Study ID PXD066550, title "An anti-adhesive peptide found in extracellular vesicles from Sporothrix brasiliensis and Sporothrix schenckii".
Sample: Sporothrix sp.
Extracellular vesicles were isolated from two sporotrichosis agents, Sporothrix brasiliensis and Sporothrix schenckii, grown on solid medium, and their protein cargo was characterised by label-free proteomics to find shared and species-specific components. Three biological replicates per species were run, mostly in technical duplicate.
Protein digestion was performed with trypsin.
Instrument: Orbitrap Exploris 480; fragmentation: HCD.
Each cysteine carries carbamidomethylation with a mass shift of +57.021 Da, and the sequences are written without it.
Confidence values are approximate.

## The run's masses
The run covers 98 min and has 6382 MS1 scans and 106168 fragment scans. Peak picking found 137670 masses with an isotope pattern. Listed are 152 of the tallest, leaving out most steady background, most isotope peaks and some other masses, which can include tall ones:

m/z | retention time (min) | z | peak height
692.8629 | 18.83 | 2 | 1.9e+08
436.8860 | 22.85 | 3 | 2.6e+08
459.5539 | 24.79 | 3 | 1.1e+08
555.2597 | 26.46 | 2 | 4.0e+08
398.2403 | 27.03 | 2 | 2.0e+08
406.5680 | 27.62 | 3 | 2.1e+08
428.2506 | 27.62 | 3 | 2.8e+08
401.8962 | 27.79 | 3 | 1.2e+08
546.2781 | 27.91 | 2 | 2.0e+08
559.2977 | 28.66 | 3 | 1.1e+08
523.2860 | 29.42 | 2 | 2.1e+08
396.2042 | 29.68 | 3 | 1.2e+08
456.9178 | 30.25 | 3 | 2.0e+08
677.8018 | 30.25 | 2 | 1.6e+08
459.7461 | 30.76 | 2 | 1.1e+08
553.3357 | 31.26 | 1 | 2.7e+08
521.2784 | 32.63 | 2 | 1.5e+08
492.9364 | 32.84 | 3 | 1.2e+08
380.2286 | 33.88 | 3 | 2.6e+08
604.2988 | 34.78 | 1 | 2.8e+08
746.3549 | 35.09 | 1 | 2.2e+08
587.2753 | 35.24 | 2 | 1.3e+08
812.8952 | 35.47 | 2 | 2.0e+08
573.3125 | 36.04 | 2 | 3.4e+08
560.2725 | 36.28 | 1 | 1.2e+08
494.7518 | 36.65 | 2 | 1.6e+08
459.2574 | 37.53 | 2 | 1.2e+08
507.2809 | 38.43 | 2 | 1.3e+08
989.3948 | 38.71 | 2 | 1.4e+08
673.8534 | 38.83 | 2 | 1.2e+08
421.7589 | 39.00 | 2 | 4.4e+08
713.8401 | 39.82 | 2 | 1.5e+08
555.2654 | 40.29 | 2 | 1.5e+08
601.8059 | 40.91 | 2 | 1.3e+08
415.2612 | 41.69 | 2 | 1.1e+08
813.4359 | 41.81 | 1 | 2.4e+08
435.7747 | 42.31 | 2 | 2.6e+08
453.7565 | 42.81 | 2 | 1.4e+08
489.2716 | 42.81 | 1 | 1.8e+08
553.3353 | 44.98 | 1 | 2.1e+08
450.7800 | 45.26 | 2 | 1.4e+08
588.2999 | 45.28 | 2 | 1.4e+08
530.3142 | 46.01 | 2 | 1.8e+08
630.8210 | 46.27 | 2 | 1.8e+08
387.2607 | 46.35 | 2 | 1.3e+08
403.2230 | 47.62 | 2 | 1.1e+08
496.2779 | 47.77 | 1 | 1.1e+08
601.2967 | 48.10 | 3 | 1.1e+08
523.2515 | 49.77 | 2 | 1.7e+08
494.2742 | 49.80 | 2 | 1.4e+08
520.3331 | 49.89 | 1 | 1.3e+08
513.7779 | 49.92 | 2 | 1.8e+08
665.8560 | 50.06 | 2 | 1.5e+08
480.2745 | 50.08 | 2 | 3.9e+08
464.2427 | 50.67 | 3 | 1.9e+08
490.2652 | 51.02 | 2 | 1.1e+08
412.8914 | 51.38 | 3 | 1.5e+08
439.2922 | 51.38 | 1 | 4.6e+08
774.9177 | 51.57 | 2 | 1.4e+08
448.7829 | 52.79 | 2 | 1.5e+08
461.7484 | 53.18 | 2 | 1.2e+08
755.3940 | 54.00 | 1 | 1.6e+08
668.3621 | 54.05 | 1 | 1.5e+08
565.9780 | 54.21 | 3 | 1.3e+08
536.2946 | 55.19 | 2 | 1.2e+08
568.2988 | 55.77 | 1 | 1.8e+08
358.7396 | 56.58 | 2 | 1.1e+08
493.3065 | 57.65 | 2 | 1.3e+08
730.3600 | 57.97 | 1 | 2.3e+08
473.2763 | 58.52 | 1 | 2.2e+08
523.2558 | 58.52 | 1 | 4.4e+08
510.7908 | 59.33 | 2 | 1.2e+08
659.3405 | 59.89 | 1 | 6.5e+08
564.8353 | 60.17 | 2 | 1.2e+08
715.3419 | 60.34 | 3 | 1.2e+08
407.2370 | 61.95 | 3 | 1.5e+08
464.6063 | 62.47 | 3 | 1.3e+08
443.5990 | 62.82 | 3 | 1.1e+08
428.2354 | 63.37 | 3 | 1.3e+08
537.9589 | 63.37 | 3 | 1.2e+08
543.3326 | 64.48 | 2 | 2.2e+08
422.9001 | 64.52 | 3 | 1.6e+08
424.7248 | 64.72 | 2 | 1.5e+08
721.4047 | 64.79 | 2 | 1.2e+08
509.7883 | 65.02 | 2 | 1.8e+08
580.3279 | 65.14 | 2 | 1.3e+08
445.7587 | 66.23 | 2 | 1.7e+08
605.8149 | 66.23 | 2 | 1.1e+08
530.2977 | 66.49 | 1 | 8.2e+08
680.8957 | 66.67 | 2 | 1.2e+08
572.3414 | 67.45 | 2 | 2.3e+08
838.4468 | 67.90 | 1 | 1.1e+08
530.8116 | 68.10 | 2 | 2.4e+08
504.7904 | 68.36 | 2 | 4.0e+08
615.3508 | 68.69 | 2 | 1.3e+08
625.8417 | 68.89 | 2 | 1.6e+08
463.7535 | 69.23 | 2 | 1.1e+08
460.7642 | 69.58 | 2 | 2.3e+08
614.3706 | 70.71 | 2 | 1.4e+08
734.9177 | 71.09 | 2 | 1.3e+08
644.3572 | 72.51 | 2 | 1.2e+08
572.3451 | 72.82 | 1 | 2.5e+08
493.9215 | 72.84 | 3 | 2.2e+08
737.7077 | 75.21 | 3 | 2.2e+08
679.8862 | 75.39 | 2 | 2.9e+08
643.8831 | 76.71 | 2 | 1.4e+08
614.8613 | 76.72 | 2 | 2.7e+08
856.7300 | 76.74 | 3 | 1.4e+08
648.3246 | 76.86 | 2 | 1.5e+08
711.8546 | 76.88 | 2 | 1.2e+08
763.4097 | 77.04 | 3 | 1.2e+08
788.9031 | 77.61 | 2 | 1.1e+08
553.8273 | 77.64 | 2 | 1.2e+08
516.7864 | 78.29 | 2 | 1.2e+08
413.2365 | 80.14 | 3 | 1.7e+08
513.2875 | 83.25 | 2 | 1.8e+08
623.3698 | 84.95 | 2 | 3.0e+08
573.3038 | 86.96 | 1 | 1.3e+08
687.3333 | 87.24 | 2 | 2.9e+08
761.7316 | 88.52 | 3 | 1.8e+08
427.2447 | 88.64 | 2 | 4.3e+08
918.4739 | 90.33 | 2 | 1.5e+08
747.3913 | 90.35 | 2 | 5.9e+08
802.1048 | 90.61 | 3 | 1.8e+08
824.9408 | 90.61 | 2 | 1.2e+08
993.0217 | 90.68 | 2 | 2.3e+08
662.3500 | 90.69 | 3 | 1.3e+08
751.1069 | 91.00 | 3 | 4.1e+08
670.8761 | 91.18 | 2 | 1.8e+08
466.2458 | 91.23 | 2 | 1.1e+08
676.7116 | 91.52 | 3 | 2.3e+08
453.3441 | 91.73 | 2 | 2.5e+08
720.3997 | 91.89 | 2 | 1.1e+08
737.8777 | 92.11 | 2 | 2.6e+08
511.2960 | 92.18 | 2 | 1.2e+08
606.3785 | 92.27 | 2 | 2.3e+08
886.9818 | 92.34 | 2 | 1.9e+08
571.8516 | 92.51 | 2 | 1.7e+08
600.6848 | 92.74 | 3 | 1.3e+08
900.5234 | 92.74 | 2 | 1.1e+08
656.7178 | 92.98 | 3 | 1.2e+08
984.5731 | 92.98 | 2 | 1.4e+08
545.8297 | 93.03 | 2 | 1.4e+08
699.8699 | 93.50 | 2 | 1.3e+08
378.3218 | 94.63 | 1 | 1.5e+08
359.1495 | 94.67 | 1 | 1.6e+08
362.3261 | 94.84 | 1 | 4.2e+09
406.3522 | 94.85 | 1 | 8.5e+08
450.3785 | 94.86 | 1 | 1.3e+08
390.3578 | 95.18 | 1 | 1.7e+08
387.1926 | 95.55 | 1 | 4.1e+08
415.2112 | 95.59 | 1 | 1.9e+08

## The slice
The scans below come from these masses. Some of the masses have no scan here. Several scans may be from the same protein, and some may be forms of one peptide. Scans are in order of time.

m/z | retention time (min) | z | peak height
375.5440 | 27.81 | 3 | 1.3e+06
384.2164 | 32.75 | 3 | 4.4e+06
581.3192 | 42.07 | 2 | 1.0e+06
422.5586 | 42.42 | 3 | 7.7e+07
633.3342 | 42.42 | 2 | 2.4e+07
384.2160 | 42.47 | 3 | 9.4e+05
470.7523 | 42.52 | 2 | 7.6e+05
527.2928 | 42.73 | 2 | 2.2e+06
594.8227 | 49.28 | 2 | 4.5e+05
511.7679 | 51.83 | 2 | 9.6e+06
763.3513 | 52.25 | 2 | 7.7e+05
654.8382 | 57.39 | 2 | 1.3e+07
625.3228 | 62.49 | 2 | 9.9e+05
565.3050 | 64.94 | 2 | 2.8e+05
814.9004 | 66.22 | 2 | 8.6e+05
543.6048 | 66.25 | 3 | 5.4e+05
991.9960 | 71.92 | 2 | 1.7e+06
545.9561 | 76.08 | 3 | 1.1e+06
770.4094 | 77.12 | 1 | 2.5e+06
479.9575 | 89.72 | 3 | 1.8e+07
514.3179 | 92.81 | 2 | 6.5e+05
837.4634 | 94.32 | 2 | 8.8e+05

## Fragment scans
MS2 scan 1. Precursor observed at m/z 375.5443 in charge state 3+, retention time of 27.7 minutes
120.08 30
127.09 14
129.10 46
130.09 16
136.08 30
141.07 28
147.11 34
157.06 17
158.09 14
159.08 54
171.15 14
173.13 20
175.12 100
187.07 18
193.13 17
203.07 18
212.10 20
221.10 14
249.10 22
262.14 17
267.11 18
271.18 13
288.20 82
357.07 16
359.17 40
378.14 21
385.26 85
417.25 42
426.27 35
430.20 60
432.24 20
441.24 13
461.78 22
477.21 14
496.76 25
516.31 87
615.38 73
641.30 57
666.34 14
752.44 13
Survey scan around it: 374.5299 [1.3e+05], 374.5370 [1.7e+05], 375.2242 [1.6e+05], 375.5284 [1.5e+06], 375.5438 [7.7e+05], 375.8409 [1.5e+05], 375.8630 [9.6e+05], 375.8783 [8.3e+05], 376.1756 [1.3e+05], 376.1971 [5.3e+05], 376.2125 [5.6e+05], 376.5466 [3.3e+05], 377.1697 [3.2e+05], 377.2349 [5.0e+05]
Identified fragments:
175.12	y1 +R
288.20	y2 +L
385.26	y3 +P
193.13	y3²⁺
441.24	y8²⁺
359.17	b3 +RSD
430.20	b4 +A
641.30	b6 +PN
158.09	y1-NH3
271.18	y2-NH3
432.24	y8-H2O²⁺
Top candidate: RSDAPNVPLR, confident, 99%
Protein: Methionine aminopeptidase 2 (MAP2, A0ABP0DQP1, Sporothrix epigloea)

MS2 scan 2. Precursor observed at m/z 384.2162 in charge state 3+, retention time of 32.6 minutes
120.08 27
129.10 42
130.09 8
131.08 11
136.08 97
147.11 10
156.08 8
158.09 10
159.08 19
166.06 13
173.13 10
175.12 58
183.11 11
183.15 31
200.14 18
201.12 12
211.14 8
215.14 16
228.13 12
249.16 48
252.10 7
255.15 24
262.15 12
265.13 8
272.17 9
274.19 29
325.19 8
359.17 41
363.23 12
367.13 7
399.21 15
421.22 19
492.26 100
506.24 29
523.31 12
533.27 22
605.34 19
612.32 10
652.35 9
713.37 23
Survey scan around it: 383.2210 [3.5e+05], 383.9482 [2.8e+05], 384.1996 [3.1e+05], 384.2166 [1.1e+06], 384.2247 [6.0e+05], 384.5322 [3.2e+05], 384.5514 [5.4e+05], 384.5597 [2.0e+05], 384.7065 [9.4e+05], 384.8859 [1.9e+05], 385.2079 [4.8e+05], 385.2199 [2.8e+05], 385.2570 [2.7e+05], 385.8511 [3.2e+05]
Identified fragments:
175.12	y1 +R
262.15	y2 +S
399.21	y3 +H
612.32	y5 +NV
713.37	y6 +T
211.14	b2 +PL
325.19	b3 +N
158.09	y1-NH3
183.15	a2
Top candidate: PLNLTNVHSR, confident, 99%
Protein: Ribosomal eL28/Mak16 domain-containing protein (SEUCBS140593_010083, A0ABP0CZX8, Sporothrix eucalyptigena)

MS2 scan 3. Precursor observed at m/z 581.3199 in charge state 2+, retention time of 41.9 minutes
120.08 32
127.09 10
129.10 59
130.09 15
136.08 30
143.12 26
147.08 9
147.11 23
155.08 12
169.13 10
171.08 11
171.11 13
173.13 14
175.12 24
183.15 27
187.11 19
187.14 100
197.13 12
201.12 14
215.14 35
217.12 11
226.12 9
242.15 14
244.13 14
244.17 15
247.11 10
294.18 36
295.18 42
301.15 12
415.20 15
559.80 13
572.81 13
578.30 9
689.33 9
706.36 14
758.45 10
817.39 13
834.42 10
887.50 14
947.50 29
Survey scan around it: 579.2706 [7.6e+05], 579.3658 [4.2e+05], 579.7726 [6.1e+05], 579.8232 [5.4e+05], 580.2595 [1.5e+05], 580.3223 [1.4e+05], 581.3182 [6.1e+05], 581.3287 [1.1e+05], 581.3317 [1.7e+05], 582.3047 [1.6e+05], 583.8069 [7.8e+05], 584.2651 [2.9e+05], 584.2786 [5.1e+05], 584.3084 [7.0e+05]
Identified fragments:
147.11	y1 +K
578.30	y5
706.36	y6 +Q
834.42	y7 +Q
947.50	y8 +L
215.14	b2 +TI
129.10	y1-H2O
130.09	y1-NH3
689.33	y6-NH3
817.39	y7-NH3
197.13	b2-H2O
187.14	a2
572.81	parent-NH3²⁺
301.15	SNV internal
Top candidate: TILQQSNVMK, confident, 99%
Protein: Methionine aminopeptidase 2 (MAP2, A0ABP0DQP1, Sporothrix epigloea)

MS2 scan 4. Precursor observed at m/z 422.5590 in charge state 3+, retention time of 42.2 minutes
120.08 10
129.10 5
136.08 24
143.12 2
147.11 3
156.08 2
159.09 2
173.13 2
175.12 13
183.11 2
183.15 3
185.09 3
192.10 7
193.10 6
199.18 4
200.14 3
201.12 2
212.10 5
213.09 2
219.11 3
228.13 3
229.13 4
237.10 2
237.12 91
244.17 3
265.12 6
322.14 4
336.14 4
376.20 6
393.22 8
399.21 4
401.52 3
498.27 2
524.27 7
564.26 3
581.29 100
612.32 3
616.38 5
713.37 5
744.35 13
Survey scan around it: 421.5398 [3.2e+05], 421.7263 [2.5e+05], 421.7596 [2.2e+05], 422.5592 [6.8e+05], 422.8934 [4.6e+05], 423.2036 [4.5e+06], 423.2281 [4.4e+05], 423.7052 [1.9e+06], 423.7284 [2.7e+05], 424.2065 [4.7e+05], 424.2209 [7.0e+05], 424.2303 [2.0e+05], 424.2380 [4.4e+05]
Against scan 2, the neutral mass is about 115.03 Da heavier. Recurring here: that scan's y1, y3, y5 and y6.
Identified fragments:
175.12	y1 +R
399.21	y3 +HS
498.27	y4 +V
612.32	y5 +N
713.37	y6 +T
213.09	b2 +DP
185.09	a2
Top candidate: DPLNLTNVHSR, fairly confident, 90%
Protein: Ribosomal eL28/Mak16 domain-containing protein (SEUCBS140593_010083, A0ABP0CZX8, Sporothrix eucalyptigena)

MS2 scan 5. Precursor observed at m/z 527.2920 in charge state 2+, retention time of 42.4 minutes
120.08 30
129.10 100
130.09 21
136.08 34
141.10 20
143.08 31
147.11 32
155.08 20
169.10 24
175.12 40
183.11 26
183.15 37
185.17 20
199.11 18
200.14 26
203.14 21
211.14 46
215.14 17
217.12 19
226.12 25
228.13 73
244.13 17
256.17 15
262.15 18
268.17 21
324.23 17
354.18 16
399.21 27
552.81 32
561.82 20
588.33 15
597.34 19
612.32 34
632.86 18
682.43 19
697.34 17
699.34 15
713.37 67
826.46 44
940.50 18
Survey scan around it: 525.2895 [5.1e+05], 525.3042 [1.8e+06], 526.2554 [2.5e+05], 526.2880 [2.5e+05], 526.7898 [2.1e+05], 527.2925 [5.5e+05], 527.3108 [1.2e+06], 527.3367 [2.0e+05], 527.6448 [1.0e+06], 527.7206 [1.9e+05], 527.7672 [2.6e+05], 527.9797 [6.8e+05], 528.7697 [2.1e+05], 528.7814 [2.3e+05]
Relative to scan 2, the neutral mass is about 97.06 Da lighter. Shared peaks include that scan's y1, y2, y3, y5 and y6. Moved by the same mass: scan 2's b3 to 228.13 (b2 here).
Identified fragments:
175.12	y1 +R
262.15	y2 +S
399.21	y3 +H
612.32	y5 +NV
713.37	y6 +T
826.46	y7 +L
940.50	y8 +N
228.13	b2 +LN
200.14	a2
Top candidate: LNLTNVHSR, confident, 99%
Protein: Ribosomal eL28/Mak16 domain-containing protein (SEUCBS140593_010083, A0ABP0CZX8, Sporothrix eucalyptigena)

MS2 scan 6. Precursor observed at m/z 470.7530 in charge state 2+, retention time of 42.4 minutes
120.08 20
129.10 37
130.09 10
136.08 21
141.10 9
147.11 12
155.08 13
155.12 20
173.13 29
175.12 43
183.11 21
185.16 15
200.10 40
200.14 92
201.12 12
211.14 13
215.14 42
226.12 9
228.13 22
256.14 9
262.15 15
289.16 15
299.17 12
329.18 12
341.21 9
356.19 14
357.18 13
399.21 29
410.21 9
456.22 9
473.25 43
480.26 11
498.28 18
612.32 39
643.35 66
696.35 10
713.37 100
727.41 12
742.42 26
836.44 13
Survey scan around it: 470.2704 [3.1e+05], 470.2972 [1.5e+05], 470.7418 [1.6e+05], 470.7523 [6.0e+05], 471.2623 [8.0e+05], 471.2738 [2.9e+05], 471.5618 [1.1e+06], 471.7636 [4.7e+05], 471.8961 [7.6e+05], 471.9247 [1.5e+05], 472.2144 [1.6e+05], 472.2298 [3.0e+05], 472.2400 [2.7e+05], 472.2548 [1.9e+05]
Against scan 5, this peptide measures about 113.08 Da lighter. The peaks in common include that scan's y1, y2, y3, y5 and y6.
Identified fragments:
175.12	y1 +R
262.15	y2 +S
399.21	y3 +H
498.28	y4 +V
612.32	y5 +N
713.37	y6 +T
228.13	b2 +NL
329.18	b3 +T
696.35	y6-NH3
200.14	a2
215.14	LT internal
Top candidate: NLTNVHSR, confident, 99%
Protein: Ribosomal eL28/Mak16 domain-containing protein (SEUCBS140593_010083, A0ABP0CZX8, Sporothrix eucalyptigena)

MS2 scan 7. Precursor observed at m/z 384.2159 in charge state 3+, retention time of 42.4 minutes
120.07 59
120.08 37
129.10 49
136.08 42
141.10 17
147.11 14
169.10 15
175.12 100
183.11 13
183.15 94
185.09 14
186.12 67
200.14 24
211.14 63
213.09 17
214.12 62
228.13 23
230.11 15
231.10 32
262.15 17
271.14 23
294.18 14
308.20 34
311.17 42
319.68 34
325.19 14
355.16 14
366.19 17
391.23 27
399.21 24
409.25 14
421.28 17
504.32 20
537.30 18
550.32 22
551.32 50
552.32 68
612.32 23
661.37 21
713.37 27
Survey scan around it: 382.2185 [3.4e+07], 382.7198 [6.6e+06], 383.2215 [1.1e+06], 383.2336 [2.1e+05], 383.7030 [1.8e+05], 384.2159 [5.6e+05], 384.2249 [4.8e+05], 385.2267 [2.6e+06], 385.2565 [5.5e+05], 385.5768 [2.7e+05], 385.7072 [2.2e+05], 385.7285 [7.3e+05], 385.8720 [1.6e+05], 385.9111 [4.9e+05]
The same precursor as scan 2, but 10 min later. The peaks in common include scan 2's b2, b3, y1, y2, y3, y5 and y6.
Identified fragments:
175.12	y1 +R
262.15	y2 +S
399.21	y3 +H
612.32	y5 +NV
713.37	y6 +T
211.14	b2 +PL
325.19	b3 +N
183.15	a2
Top candidate: PLNLTNVHSR, confident, 99%
Protein: Ribosomal eL28/Mak16 domain-containing protein (SEUCBS140593_010083, A0ABP0CZX8, Sporothrix eucalyptigena)

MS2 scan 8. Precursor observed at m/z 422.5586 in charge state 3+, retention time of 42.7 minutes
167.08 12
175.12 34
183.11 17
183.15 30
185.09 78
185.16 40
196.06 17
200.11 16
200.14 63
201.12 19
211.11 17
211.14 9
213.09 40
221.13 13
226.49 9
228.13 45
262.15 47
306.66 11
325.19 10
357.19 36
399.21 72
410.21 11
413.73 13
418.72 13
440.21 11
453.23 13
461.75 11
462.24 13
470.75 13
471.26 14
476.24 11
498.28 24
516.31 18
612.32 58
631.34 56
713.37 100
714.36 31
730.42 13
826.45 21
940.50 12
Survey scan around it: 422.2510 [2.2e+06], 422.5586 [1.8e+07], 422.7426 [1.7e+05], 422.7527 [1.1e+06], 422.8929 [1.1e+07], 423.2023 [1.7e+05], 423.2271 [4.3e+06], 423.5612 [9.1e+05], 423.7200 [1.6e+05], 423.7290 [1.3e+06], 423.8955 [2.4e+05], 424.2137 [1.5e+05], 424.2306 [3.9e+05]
The same precursor as scan 4. Recurring here: scan 4's b2, y1, y3, y4, y5 and y6.
Identified fragments:
175.12	y1 +R
262.15	y2 +S
399.21	y3 +H
200.11	y3²⁺
498.28	y4 +V
612.32	y5 +N
306.66	y5²⁺
713.37	y6 +T
357.19	y6²⁺
826.45	y7 +L
413.73	y7²⁺
940.50	y8 +N
470.75	y8²⁺
213.09	b2 +DP
440.21	b4 +LN
461.75	y8-H2O²⁺
462.24	y8-NH3²⁺
185.09	a2
183.15	PL-CO internal
200.14	LN-CO internal
211.14	PL internal
228.13	LN internal
325.19	PLN internal
Top candidate: DPLNLTNVHSR, confident, 99%
Protein: Ribosomal eL28/Mak16 domain-containing protein (SEUCBS140593_010083, A0ABP0CZX8, Sporothrix eucalyptigena)

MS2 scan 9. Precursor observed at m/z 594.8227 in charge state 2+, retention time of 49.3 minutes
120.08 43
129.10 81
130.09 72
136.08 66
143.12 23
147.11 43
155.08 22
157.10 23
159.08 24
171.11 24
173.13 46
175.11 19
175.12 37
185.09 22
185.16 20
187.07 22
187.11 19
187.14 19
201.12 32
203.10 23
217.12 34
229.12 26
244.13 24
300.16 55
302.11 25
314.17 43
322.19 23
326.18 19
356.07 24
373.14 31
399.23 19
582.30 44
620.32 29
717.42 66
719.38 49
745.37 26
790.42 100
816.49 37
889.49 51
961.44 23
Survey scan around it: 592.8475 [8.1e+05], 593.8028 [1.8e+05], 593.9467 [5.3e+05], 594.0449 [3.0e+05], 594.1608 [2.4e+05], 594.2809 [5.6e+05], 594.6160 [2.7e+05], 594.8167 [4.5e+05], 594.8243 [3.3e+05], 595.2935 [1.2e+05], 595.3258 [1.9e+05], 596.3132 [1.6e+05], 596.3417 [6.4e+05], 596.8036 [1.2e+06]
Identified fragments:
175.12	y1 +R
620.32	y5
719.38	y6 +V
790.42	y7 +A
889.49	y8 +V
187.07	b2 +AD
300.16	b3 +I
399.23	b4 +V
326.18	y3-NH3
159.08	a2
136.08	Imm-Y
Top candidate: ADIVAVNYPAR, confident, 99%
Protein: alpha-mannosidase (AMS1_1, A0ABP0BDM6, Sporothrix eucalyptigena)

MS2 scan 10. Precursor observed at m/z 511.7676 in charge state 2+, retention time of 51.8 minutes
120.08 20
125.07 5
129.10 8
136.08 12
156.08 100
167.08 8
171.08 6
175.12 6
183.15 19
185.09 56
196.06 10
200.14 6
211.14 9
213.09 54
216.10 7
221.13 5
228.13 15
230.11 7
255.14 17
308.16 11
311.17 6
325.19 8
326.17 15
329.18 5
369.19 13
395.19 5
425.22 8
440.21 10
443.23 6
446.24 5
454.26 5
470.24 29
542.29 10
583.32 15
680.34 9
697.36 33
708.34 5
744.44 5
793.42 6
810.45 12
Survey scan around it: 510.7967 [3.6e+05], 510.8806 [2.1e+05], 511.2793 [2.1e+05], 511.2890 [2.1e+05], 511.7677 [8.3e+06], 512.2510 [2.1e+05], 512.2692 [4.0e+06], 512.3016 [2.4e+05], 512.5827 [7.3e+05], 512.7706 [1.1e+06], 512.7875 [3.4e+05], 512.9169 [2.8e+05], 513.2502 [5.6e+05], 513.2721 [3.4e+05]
Against scan 8, this peptide measures about 243.13 Da lighter. The peaks in common include that scan's b2 and b4. Moved by the same mass: scan 8's y3 to 156.08 (y1 here), y4 to 255.14 (y2 here), y5 to 369.19 (y3 here), y6 to 470.24 (y4 here), y7 to 583.32 (y5 here).
Identified fragments:
156.08	y1 +H
255.14	y2 +V
369.19	y3 +N
470.24	y4 +T
583.32	y5 +L
697.36	y6 +N
810.45	y7 +L
454.26	y8²⁺ +P
213.09	b2 +DP
326.17	b3 +L
440.21	b4 +N
680.34	y6-NH3
793.42	y7-NH3
308.16	b3-H2O
185.09	a2
183.15	PL-CO internal
200.14	LN-CO internal
211.14	PL internal
216.10	TN internal
228.13	LN internal
311.17	NLT-H2O internal
325.19	PLN internal
329.18	NLT internal
443.23	NLTN internal
Top candidate: DPLNLTNVH, confident, 99%
Protein: Ribosomal eL28/Mak16 domain-containing protein (SEUCBS140593_010083, A0ABP0CZX8, Sporothrix eucalyptigena)

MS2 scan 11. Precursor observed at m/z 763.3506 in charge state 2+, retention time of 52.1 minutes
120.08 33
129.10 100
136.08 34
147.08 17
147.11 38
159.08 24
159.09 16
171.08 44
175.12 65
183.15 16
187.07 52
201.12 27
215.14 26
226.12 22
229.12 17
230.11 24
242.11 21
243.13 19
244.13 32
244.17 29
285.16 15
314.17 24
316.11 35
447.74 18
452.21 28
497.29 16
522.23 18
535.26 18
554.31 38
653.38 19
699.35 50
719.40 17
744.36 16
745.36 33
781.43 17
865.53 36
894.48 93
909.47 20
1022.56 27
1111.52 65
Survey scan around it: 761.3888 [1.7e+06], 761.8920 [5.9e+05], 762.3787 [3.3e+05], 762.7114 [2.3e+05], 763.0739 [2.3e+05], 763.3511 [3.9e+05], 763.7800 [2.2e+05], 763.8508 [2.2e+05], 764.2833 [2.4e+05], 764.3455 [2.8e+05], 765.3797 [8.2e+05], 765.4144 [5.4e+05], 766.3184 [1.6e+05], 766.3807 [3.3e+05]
Identified fragments:
175.12	y1 +R
1111.52	y9
187.07	b2 +GE
316.11	b3 +E
159.08	a2
136.08	Imm-Y
Top candidate: GEEVPYVNDNAYR, fairly confident, 90%
Protein: a variant or close relative of Methionine aminopeptidase 2 (MAP2, A0ABP0DQP1, Sporothrix epigloea)

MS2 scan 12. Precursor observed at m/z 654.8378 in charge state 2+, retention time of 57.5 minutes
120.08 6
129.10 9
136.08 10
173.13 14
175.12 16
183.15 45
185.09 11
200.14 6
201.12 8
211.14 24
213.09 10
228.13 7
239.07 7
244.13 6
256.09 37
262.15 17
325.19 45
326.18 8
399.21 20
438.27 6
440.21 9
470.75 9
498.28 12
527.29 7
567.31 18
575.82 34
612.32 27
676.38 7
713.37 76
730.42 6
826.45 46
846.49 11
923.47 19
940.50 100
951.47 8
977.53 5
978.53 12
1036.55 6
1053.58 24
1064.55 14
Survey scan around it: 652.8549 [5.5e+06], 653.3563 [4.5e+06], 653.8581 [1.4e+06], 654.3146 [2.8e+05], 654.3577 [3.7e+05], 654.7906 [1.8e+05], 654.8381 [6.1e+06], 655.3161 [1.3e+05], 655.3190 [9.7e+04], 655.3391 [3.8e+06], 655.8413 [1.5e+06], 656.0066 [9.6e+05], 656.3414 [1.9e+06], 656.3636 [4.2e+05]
Compared with scan 4, this peptide measures about 43.01 Da heavier. Shared peaks include scan 4's y1, y3, y4, y5 and y6. Shifted by that mass: that scan's b2 to 256.09.
Identified fragments:
175.12	y1 +R
262.15	y2 +S
399.21	y3 +H
498.28	y4 +V
612.32	y5 +N
713.37	y6 +T
826.45	y7 +L
940.50	y8 +N
470.75	y8²⁺
1053.58	y9 +L
527.29	y9²⁺
575.82	y10²⁺ +P
256.09	b2 +[+43.0058]-DP
923.47	y8-NH3
1036.55	y9-NH3
567.31	y10-NH3²⁺
183.15	PL-CO internal
200.14	LN-CO internal
211.14	PL internal
228.13	LN internal
325.19	PLN internal
438.27	PLNL internal
Top candidate: [+43.0058]-DPLNLTNVHSR, leaning, 65%
Protein: Ribosomal eL28/Mak16 domain-containing protein (SEUCBS140593_010083, A0ABP0CZX8, Sporothrix eucalyptigena), if the peptide is right

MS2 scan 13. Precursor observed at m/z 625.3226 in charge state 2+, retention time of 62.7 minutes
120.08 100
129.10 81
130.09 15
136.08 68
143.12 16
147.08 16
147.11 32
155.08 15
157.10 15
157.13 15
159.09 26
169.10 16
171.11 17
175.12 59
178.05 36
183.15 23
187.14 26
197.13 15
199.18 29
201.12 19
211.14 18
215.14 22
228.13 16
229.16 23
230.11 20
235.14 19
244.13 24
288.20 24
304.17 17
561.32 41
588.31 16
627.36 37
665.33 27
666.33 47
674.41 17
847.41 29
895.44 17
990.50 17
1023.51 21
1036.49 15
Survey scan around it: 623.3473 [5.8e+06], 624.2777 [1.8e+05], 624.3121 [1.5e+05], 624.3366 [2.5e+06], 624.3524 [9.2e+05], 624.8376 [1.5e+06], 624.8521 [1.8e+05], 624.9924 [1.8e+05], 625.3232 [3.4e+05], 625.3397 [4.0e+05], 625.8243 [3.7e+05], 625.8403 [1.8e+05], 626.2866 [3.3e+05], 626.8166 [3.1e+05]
Identified fragments:
175.12	y1 +R
288.20	y2 +L
588.31	y5 +NAD
157.10	b2 +GV
304.17	b3 +F
847.41	b8
129.10	a2
120.08	Imm-F
Top candidate: GVFVMQNADLR, confident, 99%
Protein: alpha-mannosidase (AMS1_1, A0ABP0BDM6, Sporothrix eucalyptigena)

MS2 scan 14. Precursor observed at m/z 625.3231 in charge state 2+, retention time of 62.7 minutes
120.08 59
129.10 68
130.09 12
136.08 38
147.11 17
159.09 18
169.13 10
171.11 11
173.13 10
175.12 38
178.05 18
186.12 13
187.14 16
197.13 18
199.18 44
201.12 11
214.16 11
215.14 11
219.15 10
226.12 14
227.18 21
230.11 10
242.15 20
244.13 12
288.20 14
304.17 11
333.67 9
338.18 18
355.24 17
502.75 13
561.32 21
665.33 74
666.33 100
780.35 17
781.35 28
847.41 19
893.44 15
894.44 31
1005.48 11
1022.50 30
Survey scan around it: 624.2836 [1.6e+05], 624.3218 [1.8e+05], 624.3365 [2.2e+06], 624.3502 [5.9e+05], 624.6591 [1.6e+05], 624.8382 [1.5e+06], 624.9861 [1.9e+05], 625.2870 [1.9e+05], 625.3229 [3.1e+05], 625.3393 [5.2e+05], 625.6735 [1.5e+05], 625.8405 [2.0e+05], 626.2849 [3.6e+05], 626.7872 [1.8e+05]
The same precursor as scan 13 and at about the same time. Recurring here: scan 13's b3, b8, y1 and y2.
Identified fragments:
175.12	y1 +R
288.20	y2 +L
304.17	b3 +GVF
847.41	b8
129.10	a2
120.08	Imm-F
Top candidate: GVFVMQNADLR, fairly confident, 90%
Protein: alpha-mannosidase (AMS1_1, A0ABP0BDM6, Sporothrix eucalyptigena)
Further peaks fit a co-eluting peptide: ILQIDPTEYR (2+), giving b2 227.18, y2 338.18, b3 355.24, y5 665.33, y6 780.35, y7 893.44

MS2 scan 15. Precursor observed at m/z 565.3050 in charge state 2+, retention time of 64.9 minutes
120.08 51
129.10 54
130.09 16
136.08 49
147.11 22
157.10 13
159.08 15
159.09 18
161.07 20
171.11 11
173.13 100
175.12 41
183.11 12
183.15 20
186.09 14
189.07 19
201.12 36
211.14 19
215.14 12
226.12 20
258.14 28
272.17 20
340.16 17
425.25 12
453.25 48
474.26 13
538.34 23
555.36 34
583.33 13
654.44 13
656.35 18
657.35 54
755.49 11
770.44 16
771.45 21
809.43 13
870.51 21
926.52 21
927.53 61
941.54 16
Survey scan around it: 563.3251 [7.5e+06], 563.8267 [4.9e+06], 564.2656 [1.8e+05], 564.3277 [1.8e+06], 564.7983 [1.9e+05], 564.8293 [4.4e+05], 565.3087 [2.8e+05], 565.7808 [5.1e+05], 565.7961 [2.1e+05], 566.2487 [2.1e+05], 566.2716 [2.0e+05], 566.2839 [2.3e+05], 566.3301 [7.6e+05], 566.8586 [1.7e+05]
Identified fragments:
175.12	y1 +R
272.17	y2 +P
555.36	y5 +GLL
654.44	y6 +V
755.49	y7 +T
870.51	y8 +D
941.54	y9 +A
189.07	b2 +GM
538.34	y5-NH3
161.07	a2
258.14	TVG internal
Top candidate: GMADTVGLLPR, fairly confident, 95%
Protein: alpha-mannosidase (AMS1_1, A0ABP0BDM6, Sporothrix eucalyptigena)

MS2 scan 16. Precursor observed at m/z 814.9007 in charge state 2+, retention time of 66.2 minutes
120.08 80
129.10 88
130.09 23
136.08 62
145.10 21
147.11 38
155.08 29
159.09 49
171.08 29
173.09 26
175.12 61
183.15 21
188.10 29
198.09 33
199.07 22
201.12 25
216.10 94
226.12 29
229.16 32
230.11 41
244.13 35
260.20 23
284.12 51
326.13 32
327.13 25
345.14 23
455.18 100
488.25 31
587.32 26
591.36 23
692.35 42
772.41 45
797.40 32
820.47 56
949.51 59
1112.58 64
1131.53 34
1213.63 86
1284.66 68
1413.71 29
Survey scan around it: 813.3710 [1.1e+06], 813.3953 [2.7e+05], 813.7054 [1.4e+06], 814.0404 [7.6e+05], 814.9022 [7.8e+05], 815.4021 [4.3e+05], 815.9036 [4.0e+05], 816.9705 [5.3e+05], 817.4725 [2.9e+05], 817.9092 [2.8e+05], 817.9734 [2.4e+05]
Identified fragments:
175.12	y1 +R
591.36	y5
820.47	y7 +TQ
949.51	y8 +E
1112.58	y9 +Y
1213.63	y10 +T
1284.66	y11 +A
1413.71	y12 +E
216.10	b2 +NT
345.14	b3 +E
198.09	b2-H2O
199.07	b2-NH3
327.13	b3-H2O
188.10	a2
145.10	AT-CO internal
155.08	AT-H2O internal
173.09	AT internal
230.11	TQ internal
120.08	Imm-F
136.08	Imm-Y
Top candidate: NTEATYETQFGLVR, confident, 99%
Protein: alpha-mannosidase (AMS1_1, A0ABP0BDM6, Sporothrix eucalyptigena)

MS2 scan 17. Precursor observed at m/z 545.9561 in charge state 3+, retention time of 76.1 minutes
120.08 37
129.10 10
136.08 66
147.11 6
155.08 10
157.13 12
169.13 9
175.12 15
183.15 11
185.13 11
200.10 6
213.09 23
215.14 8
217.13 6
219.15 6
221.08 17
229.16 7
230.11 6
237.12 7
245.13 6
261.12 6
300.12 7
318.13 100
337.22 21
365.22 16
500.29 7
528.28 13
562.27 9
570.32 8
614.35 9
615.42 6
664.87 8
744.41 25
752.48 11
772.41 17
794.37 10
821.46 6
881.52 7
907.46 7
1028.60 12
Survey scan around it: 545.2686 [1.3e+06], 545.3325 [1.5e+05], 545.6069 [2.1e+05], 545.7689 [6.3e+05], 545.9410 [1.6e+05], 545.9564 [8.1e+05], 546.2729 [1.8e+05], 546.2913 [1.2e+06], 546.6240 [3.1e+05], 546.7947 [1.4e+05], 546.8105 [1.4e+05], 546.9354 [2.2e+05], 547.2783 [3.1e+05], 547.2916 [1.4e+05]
Identified fragments:
175.12	y1 +R
615.42	y5
752.48	y6 +H
881.52	y7 +E
1028.60	y8 +F
614.35	y10²⁺ +AQ
664.87	y11²⁺ +T
570.32	y9-NH3²⁺
120.08	Imm-F
136.08	Imm-Y
Top candidate: GSYTAQFEHTILLR, confident, 99%
Protein: Methionine aminopeptidase 2 (MAP2, A0ABP0DQP1, Sporothrix epigloea)

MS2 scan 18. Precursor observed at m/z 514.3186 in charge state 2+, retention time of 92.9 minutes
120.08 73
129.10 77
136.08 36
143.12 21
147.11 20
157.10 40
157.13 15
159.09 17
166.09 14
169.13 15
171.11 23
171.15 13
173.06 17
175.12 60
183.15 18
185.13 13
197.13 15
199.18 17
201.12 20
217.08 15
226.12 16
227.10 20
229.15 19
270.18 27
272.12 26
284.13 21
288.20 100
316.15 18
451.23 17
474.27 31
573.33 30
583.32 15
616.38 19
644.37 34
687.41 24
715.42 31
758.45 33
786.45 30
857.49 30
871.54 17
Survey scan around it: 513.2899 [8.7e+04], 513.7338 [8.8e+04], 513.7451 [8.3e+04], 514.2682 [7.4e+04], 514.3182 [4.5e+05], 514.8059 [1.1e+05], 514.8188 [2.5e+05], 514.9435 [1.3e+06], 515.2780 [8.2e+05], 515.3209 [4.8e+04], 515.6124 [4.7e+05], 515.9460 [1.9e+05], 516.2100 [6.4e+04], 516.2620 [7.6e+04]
Identified fragments:
175.12	y1 +R
616.38	y5
687.41	y6 +A
758.45	y7 +A
871.54	y8 +L
157.10	b1 +[+43.0058]-I
270.18	b2 +L
129.10	a1
Top candidate: [+43.0058]-ILAASLLQR, fairly confident, 85%
Protein: Endoplasmic reticulum-Golgi intermediate compartment protein (SEUCBS140593_006470, A0ABP0C5M4, Sporothrix eucalyptigena)

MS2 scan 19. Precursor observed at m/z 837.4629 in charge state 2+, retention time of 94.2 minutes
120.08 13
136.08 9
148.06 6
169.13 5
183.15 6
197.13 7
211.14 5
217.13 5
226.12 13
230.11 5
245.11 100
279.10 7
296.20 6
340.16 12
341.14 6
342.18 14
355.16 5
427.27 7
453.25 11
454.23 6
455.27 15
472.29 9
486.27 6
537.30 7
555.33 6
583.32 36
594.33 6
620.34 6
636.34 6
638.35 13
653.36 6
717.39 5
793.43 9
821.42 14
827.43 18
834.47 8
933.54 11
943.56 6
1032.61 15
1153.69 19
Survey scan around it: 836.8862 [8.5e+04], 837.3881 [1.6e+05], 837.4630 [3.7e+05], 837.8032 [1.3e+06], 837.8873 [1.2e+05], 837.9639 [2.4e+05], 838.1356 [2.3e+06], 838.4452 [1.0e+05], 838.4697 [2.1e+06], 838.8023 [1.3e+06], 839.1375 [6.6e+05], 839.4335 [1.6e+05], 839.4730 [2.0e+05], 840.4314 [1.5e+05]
Identified fragments:
717.39	y6
943.56	y8 +LL
1153.69	y10 +PI
279.10	b2 +YD
136.08	Imm-Y
Top candidate: YDIEPILLNIVESR, fairly confident, 90%
Protein: Endoplasmic reticulum-Golgi intermediate compartment protein (SEUCBS140593_006470, A0ABP0C5M4, Sporothrix eucalyptigena)

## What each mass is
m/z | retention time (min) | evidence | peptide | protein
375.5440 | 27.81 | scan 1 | RSDAPNVPLR | MAP2
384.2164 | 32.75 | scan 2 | PLNLTNVHSR | Ribosomal eL28/Mak16 domain-containing protein (A0ABP0CZX8)
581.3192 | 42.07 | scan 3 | TILQQSNVMK | MAP2
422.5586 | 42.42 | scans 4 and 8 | DPLNLTNVHSR | Ribosomal eL28/Mak16 domain-containing protein (A0ABP0CZX8)
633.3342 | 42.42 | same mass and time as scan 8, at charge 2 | DPLNLTNVHSR | Ribosomal eL28/Mak16 domain-containing protein (A0ABP0CZX8)
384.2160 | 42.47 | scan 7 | PLNLTNVHSR | Ribosomal eL28/Mak16 domain-containing protein (A0ABP0CZX8)
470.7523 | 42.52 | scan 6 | NLTNVHSR | Ribosomal eL28/Mak16 domain-containing protein (A0ABP0CZX8)
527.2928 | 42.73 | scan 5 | LNLTNVHSR | Ribosomal eL28/Mak16 domain-containing protein (A0ABP0CZX8)
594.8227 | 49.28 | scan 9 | ADIVAVNYPAR | alpha-mannosidase (A0ABP0BDM6)
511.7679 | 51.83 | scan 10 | DPLNLTNVH | Ribosomal eL28/Mak16 domain-containing protein (A0ABP0CZX8)
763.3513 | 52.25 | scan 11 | GEEVPYVNDNAYR | a variant or close relative of MAP2
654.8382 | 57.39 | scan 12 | [+43.0058]-DPLNLTNVHSR (uncertain) | Ribosomal eL28/Mak16 domain-containing protein (A0ABP0CZX8), if the peptide is right
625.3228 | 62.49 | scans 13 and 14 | GVFVMQNADLR | alpha-mannosidase (A0ABP0BDM6)
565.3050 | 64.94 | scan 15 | GMADTVGLLPR | alpha-mannosidase (A0ABP0BDM6)
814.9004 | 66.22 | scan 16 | NTEATYETQFGLVR | alpha-mannosidase (A0ABP0BDM6)
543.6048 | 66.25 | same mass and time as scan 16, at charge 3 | NTEATYETQFGLVR | alpha-mannosidase (A0ABP0BDM6)
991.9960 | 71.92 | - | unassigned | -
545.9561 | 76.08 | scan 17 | GSYTAQFEHTILLR | MAP2
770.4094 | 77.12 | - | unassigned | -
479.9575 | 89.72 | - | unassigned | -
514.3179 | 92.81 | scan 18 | [+43.0058]-ILAASLLQR | Endoplasmic reticulum-Golgi intermediate compartment protein (A0ABP0C5M4)
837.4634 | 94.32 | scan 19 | YDIEPILLNIVESR | Endoplasmic reticulum-Golgi intermediate compartment protein (A0ABP0C5M4)

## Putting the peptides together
- Scans 1, 3, 11 and 17: 4 peptides of Methionine aminopeptidase 2 (MAP2, A0ABP0DQP1, Sporothrix epigloea) or of its close relatives.
- Scans 2, 4, 5, 6, 7, 8 and 10: 5 peptides of Ribosomal eL28/Mak16 domain-containing protein (SEUCBS140593_010083, A0ABP0CZX8, Sporothrix eucalyptigena). These scans cover residues 36-46 of its 152 residues. Scan 12 may belong here too.
- Scans 9, 13, 14, 15 and 16: 4 peptides of alpha-mannosidase (AMS1_1, A0ABP0BDM6, Sporothrix eucalyptigena). These scans cover residues 201-211, 515-525, 724-734 and 861-874 of its 1109 residues.
- Scans 18 and 19: 2 peptides of Endoplasmic reticulum-Golgi intermediate compartment protein (SEUCBS140593_006470, A0ABP0C5M4, Sporothrix eucalyptigena). These scans cover residues 120-128 and 325-338 of its 394 residues.